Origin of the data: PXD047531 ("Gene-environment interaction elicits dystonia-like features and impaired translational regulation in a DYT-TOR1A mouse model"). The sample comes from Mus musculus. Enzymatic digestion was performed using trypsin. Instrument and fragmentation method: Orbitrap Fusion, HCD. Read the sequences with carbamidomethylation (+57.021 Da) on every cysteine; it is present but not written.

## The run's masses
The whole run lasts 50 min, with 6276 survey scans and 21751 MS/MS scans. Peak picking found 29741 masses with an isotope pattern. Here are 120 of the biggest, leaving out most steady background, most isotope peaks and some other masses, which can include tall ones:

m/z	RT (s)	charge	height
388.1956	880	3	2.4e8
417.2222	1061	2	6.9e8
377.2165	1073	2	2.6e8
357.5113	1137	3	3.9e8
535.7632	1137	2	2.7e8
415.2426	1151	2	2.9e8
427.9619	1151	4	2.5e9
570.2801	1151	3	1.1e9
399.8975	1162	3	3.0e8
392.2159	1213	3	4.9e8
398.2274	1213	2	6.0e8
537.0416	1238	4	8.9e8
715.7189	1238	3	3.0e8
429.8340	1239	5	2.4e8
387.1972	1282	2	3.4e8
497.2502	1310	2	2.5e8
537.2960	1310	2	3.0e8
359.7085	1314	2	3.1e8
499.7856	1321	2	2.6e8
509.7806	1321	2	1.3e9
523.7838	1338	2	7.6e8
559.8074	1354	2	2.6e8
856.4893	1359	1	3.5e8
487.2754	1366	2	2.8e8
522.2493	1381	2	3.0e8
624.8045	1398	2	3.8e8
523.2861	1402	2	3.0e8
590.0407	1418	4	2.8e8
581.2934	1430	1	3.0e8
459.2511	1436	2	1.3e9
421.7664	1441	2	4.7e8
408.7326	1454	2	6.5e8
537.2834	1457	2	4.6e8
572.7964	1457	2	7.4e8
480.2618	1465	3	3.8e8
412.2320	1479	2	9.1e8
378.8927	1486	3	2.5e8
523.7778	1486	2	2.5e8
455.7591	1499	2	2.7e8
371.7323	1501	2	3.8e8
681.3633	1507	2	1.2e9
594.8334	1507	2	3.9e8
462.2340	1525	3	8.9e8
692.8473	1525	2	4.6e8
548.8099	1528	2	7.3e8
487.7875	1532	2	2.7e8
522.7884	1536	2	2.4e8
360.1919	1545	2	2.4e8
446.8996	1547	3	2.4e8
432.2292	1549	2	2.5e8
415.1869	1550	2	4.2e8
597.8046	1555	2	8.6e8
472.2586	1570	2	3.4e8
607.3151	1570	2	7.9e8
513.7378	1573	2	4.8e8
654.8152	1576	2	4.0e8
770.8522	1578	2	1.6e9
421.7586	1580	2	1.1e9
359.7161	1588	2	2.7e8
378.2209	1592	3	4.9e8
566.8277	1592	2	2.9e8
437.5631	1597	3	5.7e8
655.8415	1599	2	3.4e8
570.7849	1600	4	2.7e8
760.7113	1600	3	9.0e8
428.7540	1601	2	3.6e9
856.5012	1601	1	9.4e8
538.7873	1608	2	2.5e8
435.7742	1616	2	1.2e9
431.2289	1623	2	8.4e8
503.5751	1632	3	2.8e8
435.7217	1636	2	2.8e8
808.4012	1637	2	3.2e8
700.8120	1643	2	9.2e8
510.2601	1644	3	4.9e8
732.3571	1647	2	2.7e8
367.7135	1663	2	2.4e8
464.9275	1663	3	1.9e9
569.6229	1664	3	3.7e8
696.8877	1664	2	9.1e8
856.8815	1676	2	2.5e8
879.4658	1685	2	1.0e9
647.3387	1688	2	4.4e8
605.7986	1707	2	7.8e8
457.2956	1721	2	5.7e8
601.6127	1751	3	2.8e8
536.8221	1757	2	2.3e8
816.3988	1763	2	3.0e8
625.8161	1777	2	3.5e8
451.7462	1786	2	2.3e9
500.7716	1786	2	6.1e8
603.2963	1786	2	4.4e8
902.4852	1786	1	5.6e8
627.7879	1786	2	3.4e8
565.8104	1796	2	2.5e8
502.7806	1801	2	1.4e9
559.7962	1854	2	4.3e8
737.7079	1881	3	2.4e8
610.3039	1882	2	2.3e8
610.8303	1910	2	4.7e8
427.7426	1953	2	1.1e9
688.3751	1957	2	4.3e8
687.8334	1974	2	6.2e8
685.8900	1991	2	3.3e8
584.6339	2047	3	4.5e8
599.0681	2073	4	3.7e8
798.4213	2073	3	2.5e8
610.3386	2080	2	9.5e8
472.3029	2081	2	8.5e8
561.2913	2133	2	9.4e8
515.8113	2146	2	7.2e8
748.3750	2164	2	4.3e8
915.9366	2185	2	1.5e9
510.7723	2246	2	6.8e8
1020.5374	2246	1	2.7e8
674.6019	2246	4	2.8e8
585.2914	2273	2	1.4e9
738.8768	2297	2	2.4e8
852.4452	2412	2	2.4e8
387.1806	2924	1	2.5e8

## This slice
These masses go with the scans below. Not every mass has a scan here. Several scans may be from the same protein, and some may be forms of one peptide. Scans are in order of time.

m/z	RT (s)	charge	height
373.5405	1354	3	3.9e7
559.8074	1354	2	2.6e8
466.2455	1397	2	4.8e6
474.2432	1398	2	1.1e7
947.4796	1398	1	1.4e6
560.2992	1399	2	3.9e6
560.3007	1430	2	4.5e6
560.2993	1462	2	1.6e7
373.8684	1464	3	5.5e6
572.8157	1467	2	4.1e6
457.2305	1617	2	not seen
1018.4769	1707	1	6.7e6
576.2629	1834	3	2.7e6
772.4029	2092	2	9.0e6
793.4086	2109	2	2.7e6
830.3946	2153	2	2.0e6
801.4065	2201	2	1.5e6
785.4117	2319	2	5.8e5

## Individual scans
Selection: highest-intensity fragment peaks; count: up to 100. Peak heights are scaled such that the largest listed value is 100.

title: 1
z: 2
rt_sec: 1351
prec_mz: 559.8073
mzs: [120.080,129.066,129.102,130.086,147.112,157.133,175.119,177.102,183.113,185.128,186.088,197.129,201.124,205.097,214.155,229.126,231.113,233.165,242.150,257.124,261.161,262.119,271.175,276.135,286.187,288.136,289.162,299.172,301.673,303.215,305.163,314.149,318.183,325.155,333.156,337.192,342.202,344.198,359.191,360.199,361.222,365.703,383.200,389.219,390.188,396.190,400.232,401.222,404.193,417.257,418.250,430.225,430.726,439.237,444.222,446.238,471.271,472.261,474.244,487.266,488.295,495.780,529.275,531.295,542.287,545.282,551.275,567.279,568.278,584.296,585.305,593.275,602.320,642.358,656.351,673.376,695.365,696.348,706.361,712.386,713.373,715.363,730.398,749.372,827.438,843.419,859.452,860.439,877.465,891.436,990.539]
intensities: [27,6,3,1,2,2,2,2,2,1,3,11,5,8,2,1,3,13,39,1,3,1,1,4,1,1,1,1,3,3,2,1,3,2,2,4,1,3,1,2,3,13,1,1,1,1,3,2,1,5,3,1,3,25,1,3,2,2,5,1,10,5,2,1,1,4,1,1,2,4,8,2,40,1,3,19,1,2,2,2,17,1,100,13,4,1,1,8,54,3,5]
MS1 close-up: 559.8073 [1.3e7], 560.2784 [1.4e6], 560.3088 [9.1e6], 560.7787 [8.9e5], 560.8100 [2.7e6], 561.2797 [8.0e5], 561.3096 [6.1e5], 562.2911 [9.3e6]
Assigned peaks: y_1 (147.112), y_2 (303.215), y_3 (417.257), y_4 (488.295), y_5++ (301.673), y_6 (673.376), y_6++ (337.192), y_7 (730.398), y_7++ (365.703), y_8 (877.465), y_8++ (439.237), y_9 (990.539), y_9++ (495.780), y_10++ (531.295), b_2 (129.066), b_3 (242.150), b_4 (389.219), b_5 (446.238), y_1-H2O (129.102), y_1-NH3 (130.086), y_2-NH3 (286.187), y_3-NH3 (400.232), y_4-NH3 (471.271), y_5-NH3 (585.305), y_6-NH3 (656.351), y_7-NH3 (713.373), y_8-NH3 (860.439), y_8-NH3++ (430.726), y_9-NH3++ (487.266), a_3 (214.155), a_4 (361.222), int. AL-CO (157.133), int. FG-CO (177.102), int. AL (185.128), int. AN (186.088), int. FG (205.097), int. LF-CO (233.165), int. ANA (257.124), int. LF (261.161), int. FGA (276.135), int. GANA (314.149), int. LFG (318.183), immonium F (120.080)
Top hit: GALFGANANRK (99%)

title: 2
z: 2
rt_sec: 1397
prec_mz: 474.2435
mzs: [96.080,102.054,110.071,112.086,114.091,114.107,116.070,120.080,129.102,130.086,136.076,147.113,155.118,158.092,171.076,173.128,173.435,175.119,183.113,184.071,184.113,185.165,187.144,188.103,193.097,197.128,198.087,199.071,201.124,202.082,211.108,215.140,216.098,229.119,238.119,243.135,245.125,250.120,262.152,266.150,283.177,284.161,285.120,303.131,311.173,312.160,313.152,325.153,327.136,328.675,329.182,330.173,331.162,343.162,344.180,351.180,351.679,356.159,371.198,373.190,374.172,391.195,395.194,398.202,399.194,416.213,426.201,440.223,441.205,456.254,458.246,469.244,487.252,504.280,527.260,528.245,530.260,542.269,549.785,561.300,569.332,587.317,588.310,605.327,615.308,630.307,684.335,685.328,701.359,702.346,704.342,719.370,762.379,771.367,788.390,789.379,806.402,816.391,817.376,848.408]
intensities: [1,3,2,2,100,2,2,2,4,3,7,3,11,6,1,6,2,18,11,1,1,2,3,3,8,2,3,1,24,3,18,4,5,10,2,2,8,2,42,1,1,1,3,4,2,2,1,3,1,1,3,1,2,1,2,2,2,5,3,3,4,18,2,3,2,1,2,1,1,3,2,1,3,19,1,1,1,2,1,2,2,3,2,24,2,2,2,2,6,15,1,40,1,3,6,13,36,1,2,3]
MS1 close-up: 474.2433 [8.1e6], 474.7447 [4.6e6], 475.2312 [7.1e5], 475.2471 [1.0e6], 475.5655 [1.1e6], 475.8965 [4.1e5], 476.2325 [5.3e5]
Assigned peaks: y_1 (175.119), y_2 (262.152), y_3 (391.195), y_4 (504.280), y_5 (605.327), y_6 (719.370), y_7 (806.402), b_2 (229.119), b_3 (343.162), y_1-NH3 (158.092), y_2-NH3 (245.125), y_3-NH3 (374.172), y_4-NH3 (487.252), y_5-H2O (587.317), y_6-H2O (701.359), y_6-NH3 (702.346), y_6-H2O++ (351.180), y_6-NH3++ (351.679), y_7-H2O (788.390), y_7-NH3 (789.379), y_7-NH3++ (395.194), b_2-H2O (211.108), b_3-H2O (325.153), b_4-H2O (426.201), a_1 (114.091), a_2 (201.124), int. SN-H2O (184.071), int. TL-CO (187.144), int. NT-CO (188.103), int. TL-H2O (197.128), int. NT-H2O (198.087), int. SN (202.082), int. TL (215.140), int. NT (216.098), int. LE (243.135), int. SNT-H2O (285.120), int. SNT (303.131), int. NTL-H2O (311.173), int. NTL (329.182), int. TLE (344.180), int. SNTL (416.213), immonium E (102.054), immonium R-NH3 (112.086)
Top hit: [Acetyl]-VSNTLESR (85%)

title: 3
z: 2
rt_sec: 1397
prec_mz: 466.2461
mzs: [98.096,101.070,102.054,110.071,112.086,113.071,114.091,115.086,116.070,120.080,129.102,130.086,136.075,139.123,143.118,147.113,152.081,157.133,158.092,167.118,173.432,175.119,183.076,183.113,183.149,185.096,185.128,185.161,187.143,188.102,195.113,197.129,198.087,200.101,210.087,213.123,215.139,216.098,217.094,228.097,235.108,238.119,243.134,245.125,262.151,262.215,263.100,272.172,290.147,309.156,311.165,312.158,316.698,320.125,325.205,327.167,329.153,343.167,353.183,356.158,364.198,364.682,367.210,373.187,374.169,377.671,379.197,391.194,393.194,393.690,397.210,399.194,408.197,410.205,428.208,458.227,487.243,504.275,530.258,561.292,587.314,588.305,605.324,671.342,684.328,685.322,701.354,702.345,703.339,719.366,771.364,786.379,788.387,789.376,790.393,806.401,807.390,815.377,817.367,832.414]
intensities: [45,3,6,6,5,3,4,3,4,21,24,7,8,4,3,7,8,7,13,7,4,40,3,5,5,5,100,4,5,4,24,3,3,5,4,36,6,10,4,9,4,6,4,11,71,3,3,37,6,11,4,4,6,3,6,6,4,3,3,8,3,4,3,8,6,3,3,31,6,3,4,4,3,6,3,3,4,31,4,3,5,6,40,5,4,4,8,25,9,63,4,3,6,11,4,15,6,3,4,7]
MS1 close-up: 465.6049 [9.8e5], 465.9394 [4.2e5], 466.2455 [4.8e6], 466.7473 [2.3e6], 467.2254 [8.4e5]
Relative to scan 2, the neutral mass is about 15.99 Da lighter. The peaks in common include scan 2's y_1, y_2, y_3, y_4, y_5, y_6 and y_7. Shifted by that mass: that scan's b_2 to 213.123, b_3 to 327.167.
Assigned peaks: y_1 (175.119), y_2 (262.151), y_3 (391.194), y_4 (504.275), y_5 (605.324), y_6 (719.366), y_7 (806.401), b_2 (213.123), b_3 (327.167), b_4 (428.208), y_1-NH3 (158.092), y_2-NH3 (245.125), y_3-H2O (373.187), y_3-NH3 (374.169), y_4-NH3 (487.243), y_5-H2O (587.314), y_5-NH3 (588.305), y_6-H2O (701.354), y_6-NH3 (702.345), y_7-H2O (788.387), y_7-NH3 (789.376), b_2-H2O (195.113), b_3-H2O (309.156), b_4-H2O (410.205), a_1 (98.096), a_2 (185.128), int. TL-CO (187.143), int. NT-CO (188.102), int. TL-H2O (197.129), int. NT-H2O (198.087), int. TL (215.139), int. NT (216.098), int. LE (243.134), int. NTLE (458.227), immonium E (102.054), immonium R-NH3 (112.086)
Top hit: [Delta:H(2)C(2)]-VSNTLESR (85%)

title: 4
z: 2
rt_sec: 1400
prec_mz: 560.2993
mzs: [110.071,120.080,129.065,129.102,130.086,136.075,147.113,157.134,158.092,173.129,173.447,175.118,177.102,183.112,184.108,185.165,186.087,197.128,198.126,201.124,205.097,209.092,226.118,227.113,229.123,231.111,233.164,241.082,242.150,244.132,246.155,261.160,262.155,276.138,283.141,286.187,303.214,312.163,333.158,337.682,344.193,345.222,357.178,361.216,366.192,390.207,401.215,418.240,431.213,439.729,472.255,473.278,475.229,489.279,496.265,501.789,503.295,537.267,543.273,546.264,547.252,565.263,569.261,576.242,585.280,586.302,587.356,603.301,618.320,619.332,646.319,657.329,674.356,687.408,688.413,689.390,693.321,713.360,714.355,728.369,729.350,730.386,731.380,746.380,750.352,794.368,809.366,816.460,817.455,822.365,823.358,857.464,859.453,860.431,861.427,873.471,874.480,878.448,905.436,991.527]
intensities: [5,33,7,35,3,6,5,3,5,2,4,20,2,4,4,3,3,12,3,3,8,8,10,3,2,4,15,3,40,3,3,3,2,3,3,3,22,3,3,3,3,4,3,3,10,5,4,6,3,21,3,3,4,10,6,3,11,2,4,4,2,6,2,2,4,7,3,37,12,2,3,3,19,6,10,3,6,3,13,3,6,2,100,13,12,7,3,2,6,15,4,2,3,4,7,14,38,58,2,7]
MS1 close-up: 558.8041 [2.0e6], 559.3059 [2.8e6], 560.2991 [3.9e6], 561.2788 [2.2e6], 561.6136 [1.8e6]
Relative to scan 1, the neutral mass is about 0.98 Da heavier. Shared peaks include that scan's b_2, b_3, y_1 and y_2. Shifted by that mass, divided by the ion's charge: that scan's y_3 to 418.240, y_4 to 489.279, y_6 to 674.356, y_6++ to 337.682, y_7 to 731.380.
Assigned peaks: y_1 (147.113), y_2 (303.214), y_3 (418.240), y_4 (489.279), y_6 (674.356), y_6++ (337.682), y_7 (731.380), y_7++ (366.192), y_8 (878.448), y_8++ (439.729), y_9 (991.527), y_9++ (496.265), b_2 (129.065), b_3 (242.150), y_1-H2O (129.102), y_1-NH3 (130.086), y_2-NH3 (286.187), y_3-NH3 (401.215), y_4-NH3 (472.255), y_6-NH3 (657.329), y_7-NH3 (714.355), y_8-NH3 (861.427), y_8-NH3++ (431.213), int. AN-CO (158.092), int. FG-CO (177.102), int. AN (186.087), int. FG (205.097), int. LF-CO (233.164), int. LF (261.160), immonium F (120.080)
Top hit: GALFGANAN[Deamidated]RK (99%)

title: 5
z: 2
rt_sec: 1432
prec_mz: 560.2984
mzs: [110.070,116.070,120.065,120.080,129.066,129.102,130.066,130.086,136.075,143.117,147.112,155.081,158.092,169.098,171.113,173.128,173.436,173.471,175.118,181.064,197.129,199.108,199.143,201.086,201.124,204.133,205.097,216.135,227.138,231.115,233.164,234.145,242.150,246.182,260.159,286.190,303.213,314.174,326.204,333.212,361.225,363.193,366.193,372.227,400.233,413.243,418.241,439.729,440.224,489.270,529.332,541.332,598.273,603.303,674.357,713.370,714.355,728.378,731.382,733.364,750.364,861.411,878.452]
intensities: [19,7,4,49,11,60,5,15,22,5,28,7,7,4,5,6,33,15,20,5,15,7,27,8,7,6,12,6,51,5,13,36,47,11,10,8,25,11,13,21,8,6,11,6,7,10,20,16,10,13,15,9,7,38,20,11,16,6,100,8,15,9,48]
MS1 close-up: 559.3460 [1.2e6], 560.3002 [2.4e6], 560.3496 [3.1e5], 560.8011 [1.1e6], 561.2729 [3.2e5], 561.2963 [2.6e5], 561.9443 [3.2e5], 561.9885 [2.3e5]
The same precursor as scan 4. Recurring here: scan 4's y_2, y_3, y_4, y_6, y_7, y_7++, y_8 and y_8++.
Assigned peaks: y_1 (147.112), y_2 (303.213), y_3 (418.241), y_4 (489.270), y_6 (674.357), y_7 (731.382), y_7++ (366.193), y_8 (878.452), y_8++ (439.729), b_2 (129.066), b_3 (242.150), y_1-H2O (129.102), y_1-NH3 (130.086), y_2-NH3 (286.190), y_3-H2O (400.233), y_7-NH3 (714.355), y_8-NH3 (861.411), int. FG (205.097), immonium F (120.080)
Top hit: GALFGANAN[Deamidated]RK (98%)

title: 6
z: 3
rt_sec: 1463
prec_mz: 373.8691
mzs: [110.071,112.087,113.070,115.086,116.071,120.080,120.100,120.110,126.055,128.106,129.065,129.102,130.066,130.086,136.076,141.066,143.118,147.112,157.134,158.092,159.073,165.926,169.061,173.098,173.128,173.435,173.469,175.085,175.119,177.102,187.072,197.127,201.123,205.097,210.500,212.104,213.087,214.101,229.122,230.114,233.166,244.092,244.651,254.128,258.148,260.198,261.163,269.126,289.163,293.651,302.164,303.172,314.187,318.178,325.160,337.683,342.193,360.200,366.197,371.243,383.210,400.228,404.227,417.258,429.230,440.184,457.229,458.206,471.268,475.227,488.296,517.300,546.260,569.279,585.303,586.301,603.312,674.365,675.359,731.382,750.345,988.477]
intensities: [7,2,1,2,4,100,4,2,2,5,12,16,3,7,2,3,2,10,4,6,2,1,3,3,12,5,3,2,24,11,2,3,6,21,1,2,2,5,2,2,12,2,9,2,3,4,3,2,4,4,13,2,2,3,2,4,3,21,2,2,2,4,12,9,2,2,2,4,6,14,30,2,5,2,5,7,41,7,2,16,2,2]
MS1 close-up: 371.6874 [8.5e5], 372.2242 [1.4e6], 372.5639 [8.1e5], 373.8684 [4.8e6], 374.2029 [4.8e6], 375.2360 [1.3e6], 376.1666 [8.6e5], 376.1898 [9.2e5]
The same neutral mass as scan 4, at another charge. A modification may sit on another residue here, which would move the fragments between the two sites. The peaks in common include scan 4's b_2, y_1, y_6, y_6++, y_7 and y_7++.
Assigned peaks: y_1 (147.112), y_3 (417.258), y_4 (488.296), y_4++ (244.651), y_5 (603.312), y_5++ (302.164), y_6 (674.365), y_6++ (337.683), y_7 (731.382), y_7++ (366.197), b_2 (129.065), y_1-H2O (129.102), y_1-NH3 (130.086), y_3-NH3 (400.228), y_4-NH3 (471.268), y_5-NH3 (586.301), y_5-NH3++ (293.651), int. FG-CO (177.102), int. AN[Deamidated] (187.072), int. FG (205.097), int. GAN[Deamidated] (244.092), immonium R-NH3 (112.087), immonium F (120.080)
Top hit: GALFGAN[Deamidated]ANRK (99%)

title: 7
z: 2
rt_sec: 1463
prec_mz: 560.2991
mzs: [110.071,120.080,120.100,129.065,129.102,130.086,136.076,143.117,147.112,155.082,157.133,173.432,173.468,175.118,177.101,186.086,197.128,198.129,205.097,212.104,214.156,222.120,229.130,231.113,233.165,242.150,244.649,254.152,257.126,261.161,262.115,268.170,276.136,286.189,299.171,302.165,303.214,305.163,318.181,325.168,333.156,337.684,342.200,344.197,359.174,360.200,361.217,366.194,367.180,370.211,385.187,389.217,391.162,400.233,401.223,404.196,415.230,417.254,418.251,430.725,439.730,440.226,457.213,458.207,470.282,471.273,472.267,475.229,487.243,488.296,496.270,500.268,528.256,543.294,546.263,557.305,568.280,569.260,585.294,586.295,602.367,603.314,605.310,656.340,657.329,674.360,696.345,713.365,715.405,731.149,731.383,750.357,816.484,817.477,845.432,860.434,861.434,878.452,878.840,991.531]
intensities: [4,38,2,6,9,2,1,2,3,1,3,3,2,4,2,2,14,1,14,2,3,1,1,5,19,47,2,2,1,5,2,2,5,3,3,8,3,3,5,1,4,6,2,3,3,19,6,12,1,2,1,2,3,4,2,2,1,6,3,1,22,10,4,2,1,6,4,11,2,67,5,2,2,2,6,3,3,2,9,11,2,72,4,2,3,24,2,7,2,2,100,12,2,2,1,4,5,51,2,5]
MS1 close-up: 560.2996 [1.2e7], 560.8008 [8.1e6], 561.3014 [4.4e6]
The same precursor as scan 4. A modification may sit on another residue here, which would move the fragments between the two sites. The peaks in common include scan 4's y_6, y_6++, y_7, y_7++, y_8, y_8++, y_9 and y_9++.
Assigned peaks: y_1 (147.112), y_2 (303.214), y_3 (417.254), y_4 (488.296), y_5 (603.314), y_5++ (302.165), y_6 (674.360), y_6++ (337.684), y_7 (731.383), y_7++ (366.194), y_8 (878.452), y_8++ (439.730), y_9 (991.531), y_9++ (496.270), b_2 (129.065), b_3 (242.150), b_4 (389.217), b_10++ (487.243), y_1-H2O (129.102), y_1-NH3 (130.086), y_2-NH3 (286.189), y_3-NH3 (400.233), y_4-H2O (470.282), y_4-NH3 (471.273), y_5-NH3 (586.295), y_6-NH3 (657.329), y_8-NH3 (861.434), a_3 (214.156), int. FG-CO (177.101), int. AN (186.086), int. FG (205.097), int. LF-CO (233.165), int. LF (261.161), int. FGA (276.136), int. LFG (318.181), int. FGAN[Deamidated] (391.162), int. N[Deamidated]ANR (457.213), immonium F (120.080)
Top hit: GALFGAN[Deamidated]ANRK (99%)

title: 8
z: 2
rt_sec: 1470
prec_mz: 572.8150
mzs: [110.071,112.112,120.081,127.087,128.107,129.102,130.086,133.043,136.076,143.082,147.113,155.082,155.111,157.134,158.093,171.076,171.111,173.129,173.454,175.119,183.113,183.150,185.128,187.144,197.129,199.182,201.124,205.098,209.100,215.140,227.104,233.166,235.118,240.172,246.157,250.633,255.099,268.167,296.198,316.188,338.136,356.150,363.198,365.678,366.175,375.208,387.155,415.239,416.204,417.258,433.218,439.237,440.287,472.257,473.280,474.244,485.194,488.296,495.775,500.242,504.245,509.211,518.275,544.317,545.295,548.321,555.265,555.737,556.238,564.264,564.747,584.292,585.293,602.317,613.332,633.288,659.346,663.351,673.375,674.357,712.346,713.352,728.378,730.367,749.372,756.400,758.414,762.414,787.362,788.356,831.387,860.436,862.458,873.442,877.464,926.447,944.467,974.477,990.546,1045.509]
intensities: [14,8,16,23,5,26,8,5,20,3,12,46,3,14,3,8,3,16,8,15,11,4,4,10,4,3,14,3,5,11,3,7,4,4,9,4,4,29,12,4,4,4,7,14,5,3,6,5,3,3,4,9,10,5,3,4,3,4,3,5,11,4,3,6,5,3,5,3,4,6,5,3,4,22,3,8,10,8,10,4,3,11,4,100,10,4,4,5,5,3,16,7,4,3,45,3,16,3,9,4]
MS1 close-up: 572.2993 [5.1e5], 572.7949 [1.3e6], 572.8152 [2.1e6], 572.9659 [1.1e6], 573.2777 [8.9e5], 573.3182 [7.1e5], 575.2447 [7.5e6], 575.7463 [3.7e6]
Compared with scan 1, this peptide measures about 26.02 Da heavier. The peaks in common include scan 1's y_1, y_3, y_4, y_6, y_8, y_8++, y_9 and y_9++. Moved by the same mass: scan 1's b_2 to 155.082, b_3 to 268.167, b_4 to 415.239, b_5 to 472.257.
Assigned peaks: y_1 (147.113), y_3 (417.258), y_4 (488.296), y_6 (673.375), y_8 (877.464), y_8++ (439.237), y_9 (990.546), y_9++ (495.775), b_2 (155.082), b_3 (268.167), b_4 (415.239), b_5 (472.257), b_8 (728.378), y_1-H2O (129.102), y_1-NH3 (130.086), y_8-NH3 (860.436), a_2 (127.087), a_3 (240.172), immonium F (120.081)
Top hit: [Delta:H(2)C(2)]-GALFGANANRK (80%)

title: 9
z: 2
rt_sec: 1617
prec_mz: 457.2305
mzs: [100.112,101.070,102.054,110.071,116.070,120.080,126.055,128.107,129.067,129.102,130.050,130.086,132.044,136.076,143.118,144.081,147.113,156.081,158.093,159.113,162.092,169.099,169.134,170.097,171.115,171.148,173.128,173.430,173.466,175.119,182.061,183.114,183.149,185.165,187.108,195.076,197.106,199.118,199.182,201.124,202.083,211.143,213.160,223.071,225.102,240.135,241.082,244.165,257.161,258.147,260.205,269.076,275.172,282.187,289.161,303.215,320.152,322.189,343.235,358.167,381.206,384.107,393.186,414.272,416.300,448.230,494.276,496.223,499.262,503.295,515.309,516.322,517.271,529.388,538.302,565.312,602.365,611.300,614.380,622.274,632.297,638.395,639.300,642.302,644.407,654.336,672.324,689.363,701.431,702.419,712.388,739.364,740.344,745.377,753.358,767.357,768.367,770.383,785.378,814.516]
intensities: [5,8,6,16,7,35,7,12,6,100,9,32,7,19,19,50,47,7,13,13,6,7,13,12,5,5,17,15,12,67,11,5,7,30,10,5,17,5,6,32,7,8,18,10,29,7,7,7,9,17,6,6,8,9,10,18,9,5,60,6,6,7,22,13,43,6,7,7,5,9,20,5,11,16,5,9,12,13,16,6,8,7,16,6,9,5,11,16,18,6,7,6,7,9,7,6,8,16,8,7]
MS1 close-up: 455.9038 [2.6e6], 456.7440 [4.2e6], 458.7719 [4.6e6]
Assigned peaks: no ion series assigned
Top hit: not identified

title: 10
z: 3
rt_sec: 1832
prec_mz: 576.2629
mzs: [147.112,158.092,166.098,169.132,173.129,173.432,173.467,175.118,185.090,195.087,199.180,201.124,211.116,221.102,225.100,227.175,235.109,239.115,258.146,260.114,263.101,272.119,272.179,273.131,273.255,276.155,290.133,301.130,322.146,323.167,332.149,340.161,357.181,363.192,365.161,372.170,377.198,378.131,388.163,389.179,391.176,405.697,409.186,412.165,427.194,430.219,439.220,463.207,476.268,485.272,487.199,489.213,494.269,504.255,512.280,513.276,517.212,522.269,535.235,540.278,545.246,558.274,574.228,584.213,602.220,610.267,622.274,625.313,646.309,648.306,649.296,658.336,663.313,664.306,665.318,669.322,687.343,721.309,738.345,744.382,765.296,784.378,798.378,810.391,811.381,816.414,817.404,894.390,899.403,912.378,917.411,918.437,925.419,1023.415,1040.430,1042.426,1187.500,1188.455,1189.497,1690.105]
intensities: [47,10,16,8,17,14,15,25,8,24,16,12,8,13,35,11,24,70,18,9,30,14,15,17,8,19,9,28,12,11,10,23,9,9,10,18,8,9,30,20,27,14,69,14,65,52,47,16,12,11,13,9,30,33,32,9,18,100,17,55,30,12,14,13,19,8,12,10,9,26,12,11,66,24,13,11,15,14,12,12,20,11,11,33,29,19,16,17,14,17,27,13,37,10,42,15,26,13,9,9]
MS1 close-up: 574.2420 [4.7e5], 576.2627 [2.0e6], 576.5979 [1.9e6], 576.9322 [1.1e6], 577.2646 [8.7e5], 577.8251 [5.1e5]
Assigned peaks: y_1 (147.112), y_2 (276.155), y_3 (439.220), y_5 (663.313), y_6 (810.391), y_6++ (405.697), y_7 (925.419), y_7++ (463.207), y_8 (1040.430), y_9 (1187.500), b_2 (239.115), b_3 (340.161), b_4 (427.194), b_5 (540.278), b_6 (687.343), b_8 (917.411), y_2-H2O (258.146), y_4-H2O (558.274), y_8-NH3 (1023.415), b_2-H2O (221.102), b_3-H2O (322.146), b_4-H2O (409.186), b_5-H2O (522.269), b_6-H2O (669.322), b_7-H2O (784.378), b_8-H2O (899.403), a_2 (211.116), a_5 (512.280), int. SI-CO (173.129), int. SI (201.124), int. SH (225.100), int. FS (235.109), int. FD (263.101), int. TTS (290.133), int. HY (301.130), int. FSH (372.170), int. FDD (378.131), int. SHY (388.163), int. FSHY (535.235)
Top hit: HTTSIFDDFSHYEK (99%)

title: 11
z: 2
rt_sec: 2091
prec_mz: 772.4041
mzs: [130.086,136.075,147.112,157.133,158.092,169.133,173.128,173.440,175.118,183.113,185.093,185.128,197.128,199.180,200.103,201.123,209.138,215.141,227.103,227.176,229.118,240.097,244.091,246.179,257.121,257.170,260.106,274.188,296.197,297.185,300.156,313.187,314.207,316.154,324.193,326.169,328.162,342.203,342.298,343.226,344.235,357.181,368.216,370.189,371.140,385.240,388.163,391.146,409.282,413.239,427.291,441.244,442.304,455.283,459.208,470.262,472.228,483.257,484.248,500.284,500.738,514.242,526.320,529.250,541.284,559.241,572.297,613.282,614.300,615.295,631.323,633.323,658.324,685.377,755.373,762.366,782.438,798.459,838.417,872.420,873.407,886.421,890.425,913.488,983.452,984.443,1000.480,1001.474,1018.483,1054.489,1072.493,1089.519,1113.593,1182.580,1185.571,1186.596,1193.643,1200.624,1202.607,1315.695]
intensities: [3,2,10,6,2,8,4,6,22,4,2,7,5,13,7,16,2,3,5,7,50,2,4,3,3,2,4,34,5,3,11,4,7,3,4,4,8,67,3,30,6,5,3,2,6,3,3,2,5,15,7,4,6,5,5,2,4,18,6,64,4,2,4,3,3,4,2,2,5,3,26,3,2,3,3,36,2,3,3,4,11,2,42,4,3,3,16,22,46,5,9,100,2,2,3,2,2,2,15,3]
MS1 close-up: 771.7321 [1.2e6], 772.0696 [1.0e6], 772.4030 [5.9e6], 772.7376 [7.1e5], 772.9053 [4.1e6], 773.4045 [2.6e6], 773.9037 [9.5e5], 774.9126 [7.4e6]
Assigned peaks: y_1 (175.118), y_2 (274.188), y_4 (500.284), y_5 (631.323), y_6 (762.366), y_7 (890.425), y_8 (1018.483), y_9 (1089.519), y_10 (1202.607), y_11 (1315.695), b_2 (229.118), b_3 (342.203), b_4 (455.283), b_5 (526.320), b_7 (782.438), b_8 (913.488), y_1-NH3 (158.092), y_4-NH3 (483.257), y_5-NH3 (614.300), y_7-H2O (872.420), y_8-H2O (1000.480), y_8-H2O++ (500.738), y_9-NH3 (1072.493), y_10-NH3 (1185.571), b_3-H2O (324.193), a_2 (201.123), a_3 (314.207), a_4 (427.291), int. IA-CO (157.133), int. IA (185.128), int. LI-CO (199.180), int. AQ (200.103), int. PE (227.103), int. LI (227.176), int. QM (260.106), int. IAQ (313.187), int. PEV (326.169), int. AQQ (328.162), int. QQM (388.163), int. QMM (391.146), int. DLIA (413.239), int. IAQQ (441.244)
Top hit: LDLIAQQMMPEVR (99%)

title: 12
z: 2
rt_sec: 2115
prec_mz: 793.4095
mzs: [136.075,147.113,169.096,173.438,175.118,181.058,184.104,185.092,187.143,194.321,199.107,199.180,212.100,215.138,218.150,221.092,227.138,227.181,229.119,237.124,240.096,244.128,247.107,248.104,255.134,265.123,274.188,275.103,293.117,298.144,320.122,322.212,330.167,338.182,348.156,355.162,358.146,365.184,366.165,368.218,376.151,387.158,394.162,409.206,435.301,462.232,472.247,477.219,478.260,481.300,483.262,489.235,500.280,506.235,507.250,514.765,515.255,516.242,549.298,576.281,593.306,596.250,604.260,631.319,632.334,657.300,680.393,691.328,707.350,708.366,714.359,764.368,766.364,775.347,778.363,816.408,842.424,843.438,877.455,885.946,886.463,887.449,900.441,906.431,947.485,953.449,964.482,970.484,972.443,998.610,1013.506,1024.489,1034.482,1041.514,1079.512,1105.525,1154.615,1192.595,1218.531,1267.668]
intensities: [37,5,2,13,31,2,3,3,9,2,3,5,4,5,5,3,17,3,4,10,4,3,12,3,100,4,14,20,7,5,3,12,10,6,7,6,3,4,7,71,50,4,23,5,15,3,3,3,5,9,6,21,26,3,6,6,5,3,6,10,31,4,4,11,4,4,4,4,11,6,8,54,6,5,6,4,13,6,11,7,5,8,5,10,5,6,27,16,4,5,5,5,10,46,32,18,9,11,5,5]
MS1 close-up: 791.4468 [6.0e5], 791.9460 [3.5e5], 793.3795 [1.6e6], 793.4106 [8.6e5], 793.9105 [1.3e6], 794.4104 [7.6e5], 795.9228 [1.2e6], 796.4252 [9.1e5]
Relative to scan 11, the neutral mass is about 42.01 Da heavier. The peaks in common include that scan's y_1, y_2, y_4 and y_5.
Assigned peaks: y_1 (175.118), y_2 (274.188), y_4 (500.280), y_5 (631.319), y_6 (778.363), y_7 (906.431), y_8 (1034.482), y_9 (1105.525), b_2 (255.134), b_3 (368.218), b_4 (481.300), b_6 (680.393), y_4-NH3 (483.262), y_6-CH4SO (714.359), y_7-CH4SO (842.424), y_8-CH4SO (970.484), y_9-CH4SO (1041.514), b_2-H2O (237.124), a_2 (227.138), int. MPE (358.146)
Top hit: [Delta:H(2)C(2)]-LDLIAQQM[Oxidation]MPEVR (85%)

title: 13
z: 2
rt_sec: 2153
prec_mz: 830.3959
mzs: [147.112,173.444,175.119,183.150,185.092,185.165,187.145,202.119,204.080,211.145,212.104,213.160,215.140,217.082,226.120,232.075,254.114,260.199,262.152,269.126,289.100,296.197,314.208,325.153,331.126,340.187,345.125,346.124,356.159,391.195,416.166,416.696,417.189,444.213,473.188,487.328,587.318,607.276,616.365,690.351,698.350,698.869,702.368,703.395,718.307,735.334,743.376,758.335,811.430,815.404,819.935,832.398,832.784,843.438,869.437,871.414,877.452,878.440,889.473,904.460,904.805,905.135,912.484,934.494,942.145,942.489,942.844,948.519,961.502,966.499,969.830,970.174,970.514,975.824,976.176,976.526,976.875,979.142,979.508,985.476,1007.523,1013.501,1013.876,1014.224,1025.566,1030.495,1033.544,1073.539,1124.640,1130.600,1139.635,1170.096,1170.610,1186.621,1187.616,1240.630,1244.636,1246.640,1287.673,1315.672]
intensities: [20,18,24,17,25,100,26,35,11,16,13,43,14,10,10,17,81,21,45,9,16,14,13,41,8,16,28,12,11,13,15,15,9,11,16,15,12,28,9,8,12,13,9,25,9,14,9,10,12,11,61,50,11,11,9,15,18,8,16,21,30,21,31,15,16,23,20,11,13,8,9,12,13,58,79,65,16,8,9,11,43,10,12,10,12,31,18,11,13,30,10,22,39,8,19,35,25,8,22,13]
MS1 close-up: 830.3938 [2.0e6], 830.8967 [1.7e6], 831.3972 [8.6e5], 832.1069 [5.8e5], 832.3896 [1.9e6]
Assigned peaks: y_1 (147.112), y_2 (260.199), y_4 (487.328), y_5 (616.365), y_6 (703.395), y_7 (889.473), y_8 (976.526), y_9 (1033.544), y_10 (1130.600), y_11 (1187.616), y_12 (1244.636), y_13 (1315.672), b_2 (185.092), b_3 (345.125), b_4 (416.166), b_5 (473.188), y_11-NH3 (1170.610)
Top hit: [Acetyl]-AACAGGPGSWSENILK (99%)

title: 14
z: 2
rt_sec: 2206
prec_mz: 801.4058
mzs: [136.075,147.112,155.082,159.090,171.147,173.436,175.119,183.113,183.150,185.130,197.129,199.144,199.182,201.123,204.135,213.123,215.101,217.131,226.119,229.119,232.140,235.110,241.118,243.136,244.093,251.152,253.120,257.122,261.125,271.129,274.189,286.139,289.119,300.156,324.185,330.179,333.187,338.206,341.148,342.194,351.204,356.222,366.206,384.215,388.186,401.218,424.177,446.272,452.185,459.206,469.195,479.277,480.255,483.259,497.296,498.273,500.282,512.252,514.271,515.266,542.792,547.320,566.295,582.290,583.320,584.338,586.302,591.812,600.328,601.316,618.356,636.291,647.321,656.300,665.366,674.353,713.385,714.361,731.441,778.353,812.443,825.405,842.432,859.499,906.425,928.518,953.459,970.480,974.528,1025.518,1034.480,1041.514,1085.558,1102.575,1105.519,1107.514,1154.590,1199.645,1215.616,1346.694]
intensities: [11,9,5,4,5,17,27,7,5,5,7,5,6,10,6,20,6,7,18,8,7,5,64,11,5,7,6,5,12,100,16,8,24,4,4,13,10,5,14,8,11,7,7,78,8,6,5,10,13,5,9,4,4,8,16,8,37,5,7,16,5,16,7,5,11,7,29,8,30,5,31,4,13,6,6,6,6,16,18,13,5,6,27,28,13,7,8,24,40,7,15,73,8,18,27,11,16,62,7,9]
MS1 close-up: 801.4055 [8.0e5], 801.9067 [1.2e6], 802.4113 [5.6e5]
Relative to scan 12, this peptide measures about 15.99 Da heavier. Shared peaks include scan 12's y_1, y_2, y_4, y_6, y_7, y_8 and y_9. Moved by the same mass: scan 12's b_2 to 271.129, b_3 to 384.215, b_4 to 497.296, y_5 to 647.321.
Assigned peaks: y_1 (175.119), y_2 (274.189), y_4 (500.282), y_5 (647.321), y_6 (778.353), y_7 (906.425), y_8 (1034.480), y_9 (1105.519), b_2 (271.129), b_3 (384.215), b_4 (497.296), y_4-NH3 (483.259), y_5-CH4SO (583.320), y_6-CH4SO (714.361), y_8-CH4SO (970.480), y_9-CH4SO (1041.514), b_2-H2O (253.120), b_3-H2O (366.206), a_2 (243.136), a_3 (356.222), int. AQQM (459.206)
Top hit: [Acetyl]-LDLIAQQMM[Oxidation]PEVR (85%)

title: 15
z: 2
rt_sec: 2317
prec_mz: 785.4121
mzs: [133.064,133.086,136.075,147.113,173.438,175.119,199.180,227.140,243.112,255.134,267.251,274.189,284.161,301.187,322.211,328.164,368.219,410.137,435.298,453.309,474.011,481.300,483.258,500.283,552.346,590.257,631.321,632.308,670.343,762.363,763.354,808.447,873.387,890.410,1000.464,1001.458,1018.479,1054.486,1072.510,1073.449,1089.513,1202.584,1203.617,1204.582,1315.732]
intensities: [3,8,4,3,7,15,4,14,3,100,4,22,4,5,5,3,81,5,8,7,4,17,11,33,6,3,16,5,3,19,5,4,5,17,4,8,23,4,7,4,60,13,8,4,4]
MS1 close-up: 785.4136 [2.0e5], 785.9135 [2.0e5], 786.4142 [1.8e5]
Relative to scan 12, the neutral mass is about 15.99 Da lighter. The peaks in common include that scan's b_2, b_3, b_4, y_1, y_2, y_4 and y_5. Moved by the same mass: scan 12's y_6 to 762.363, y_8 to 1018.479, y_9 to 1089.513.
Assigned peaks: y_1 (175.119), y_2 (274.189), y_4 (500.283), y_5 (631.321), y_6 (762.363), y_7 (890.410), y_8 (1018.479), y_9 (1089.513), y_10 (1202.584), b_2 (255.134), b_3 (368.219), b_4 (481.300), b_5 (552.346), b_7 (808.447), y_4-NH3 (483.258), y_7-NH3 (873.387), y_8-H2O (1000.464), y_8-NH3 (1001.458), y_9-NH3 (1072.510), a_2 (227.140), a_4 (453.309), int. AQQ (328.164)
Top hit: [Delta:H(2)C(2)]-LDLIAQQMMPEVR (85%)

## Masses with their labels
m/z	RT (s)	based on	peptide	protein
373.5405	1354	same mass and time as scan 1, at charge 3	GALFGANANRK	Atp6v1e1
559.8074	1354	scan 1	GALFGANANRK	Atp6v1e1
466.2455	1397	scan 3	[Delta:H(2)C(2)]-VSNTLESR	Atp6v1e1 (or a close relative)
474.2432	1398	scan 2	[Acetyl]-VSNTLESR	Atp6v1e1 (or a close relative)
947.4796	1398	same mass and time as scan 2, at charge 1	[Acetyl]-VSNTLESR	Atp6v1e1 (or a close relative)
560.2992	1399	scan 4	GALFGANAN[Deamidated]RK	Atp6v1e1
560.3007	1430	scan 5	GALFGANAN[Deamidated]RK	Atp6v1e1
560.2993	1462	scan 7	GALFGAN[Deamidated]ANRK	Atp6v1e1
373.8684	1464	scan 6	GALFGAN[Deamidated]ANRK	Atp6v1e1
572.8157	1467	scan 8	[Delta:H(2)C(2)]-GALFGANANRK (uncertain)	Atp6v1e1, if the peptide is right
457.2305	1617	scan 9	unknown	-
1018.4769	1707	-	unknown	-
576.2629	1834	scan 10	HTTSIFDDFSHYEK	Ythdf1 (or a close relative)
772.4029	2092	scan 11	LDLIAQQMMPEVR	Atp6v1e1
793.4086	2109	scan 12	[Delta:H(2)C(2)]-LDLIAQQM[Oxidation]MPEVR	Atp6v1e1
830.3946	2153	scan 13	[Acetyl]-AACAGGPGSWSENILK	Fam151b
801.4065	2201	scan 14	[Acetyl]-LDLIAQQMM[Oxidation]PEVR	Atp6v1e1
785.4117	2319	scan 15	[Delta:H(2)C(2)]-LDLIAQQMMPEVR	Atp6v1e1

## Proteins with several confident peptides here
- Scans 1, 2, 3, 4, 5, 6, 7, 11, 12, 14 and 15: 3 peptides of V-type proton ATPase subunit E 1 (Atp6v1e1, P50518). These scans cover residues 192-223 of its 226 residues. 1 of the peptides could also come from a close relative. Scan 8 may belong here too.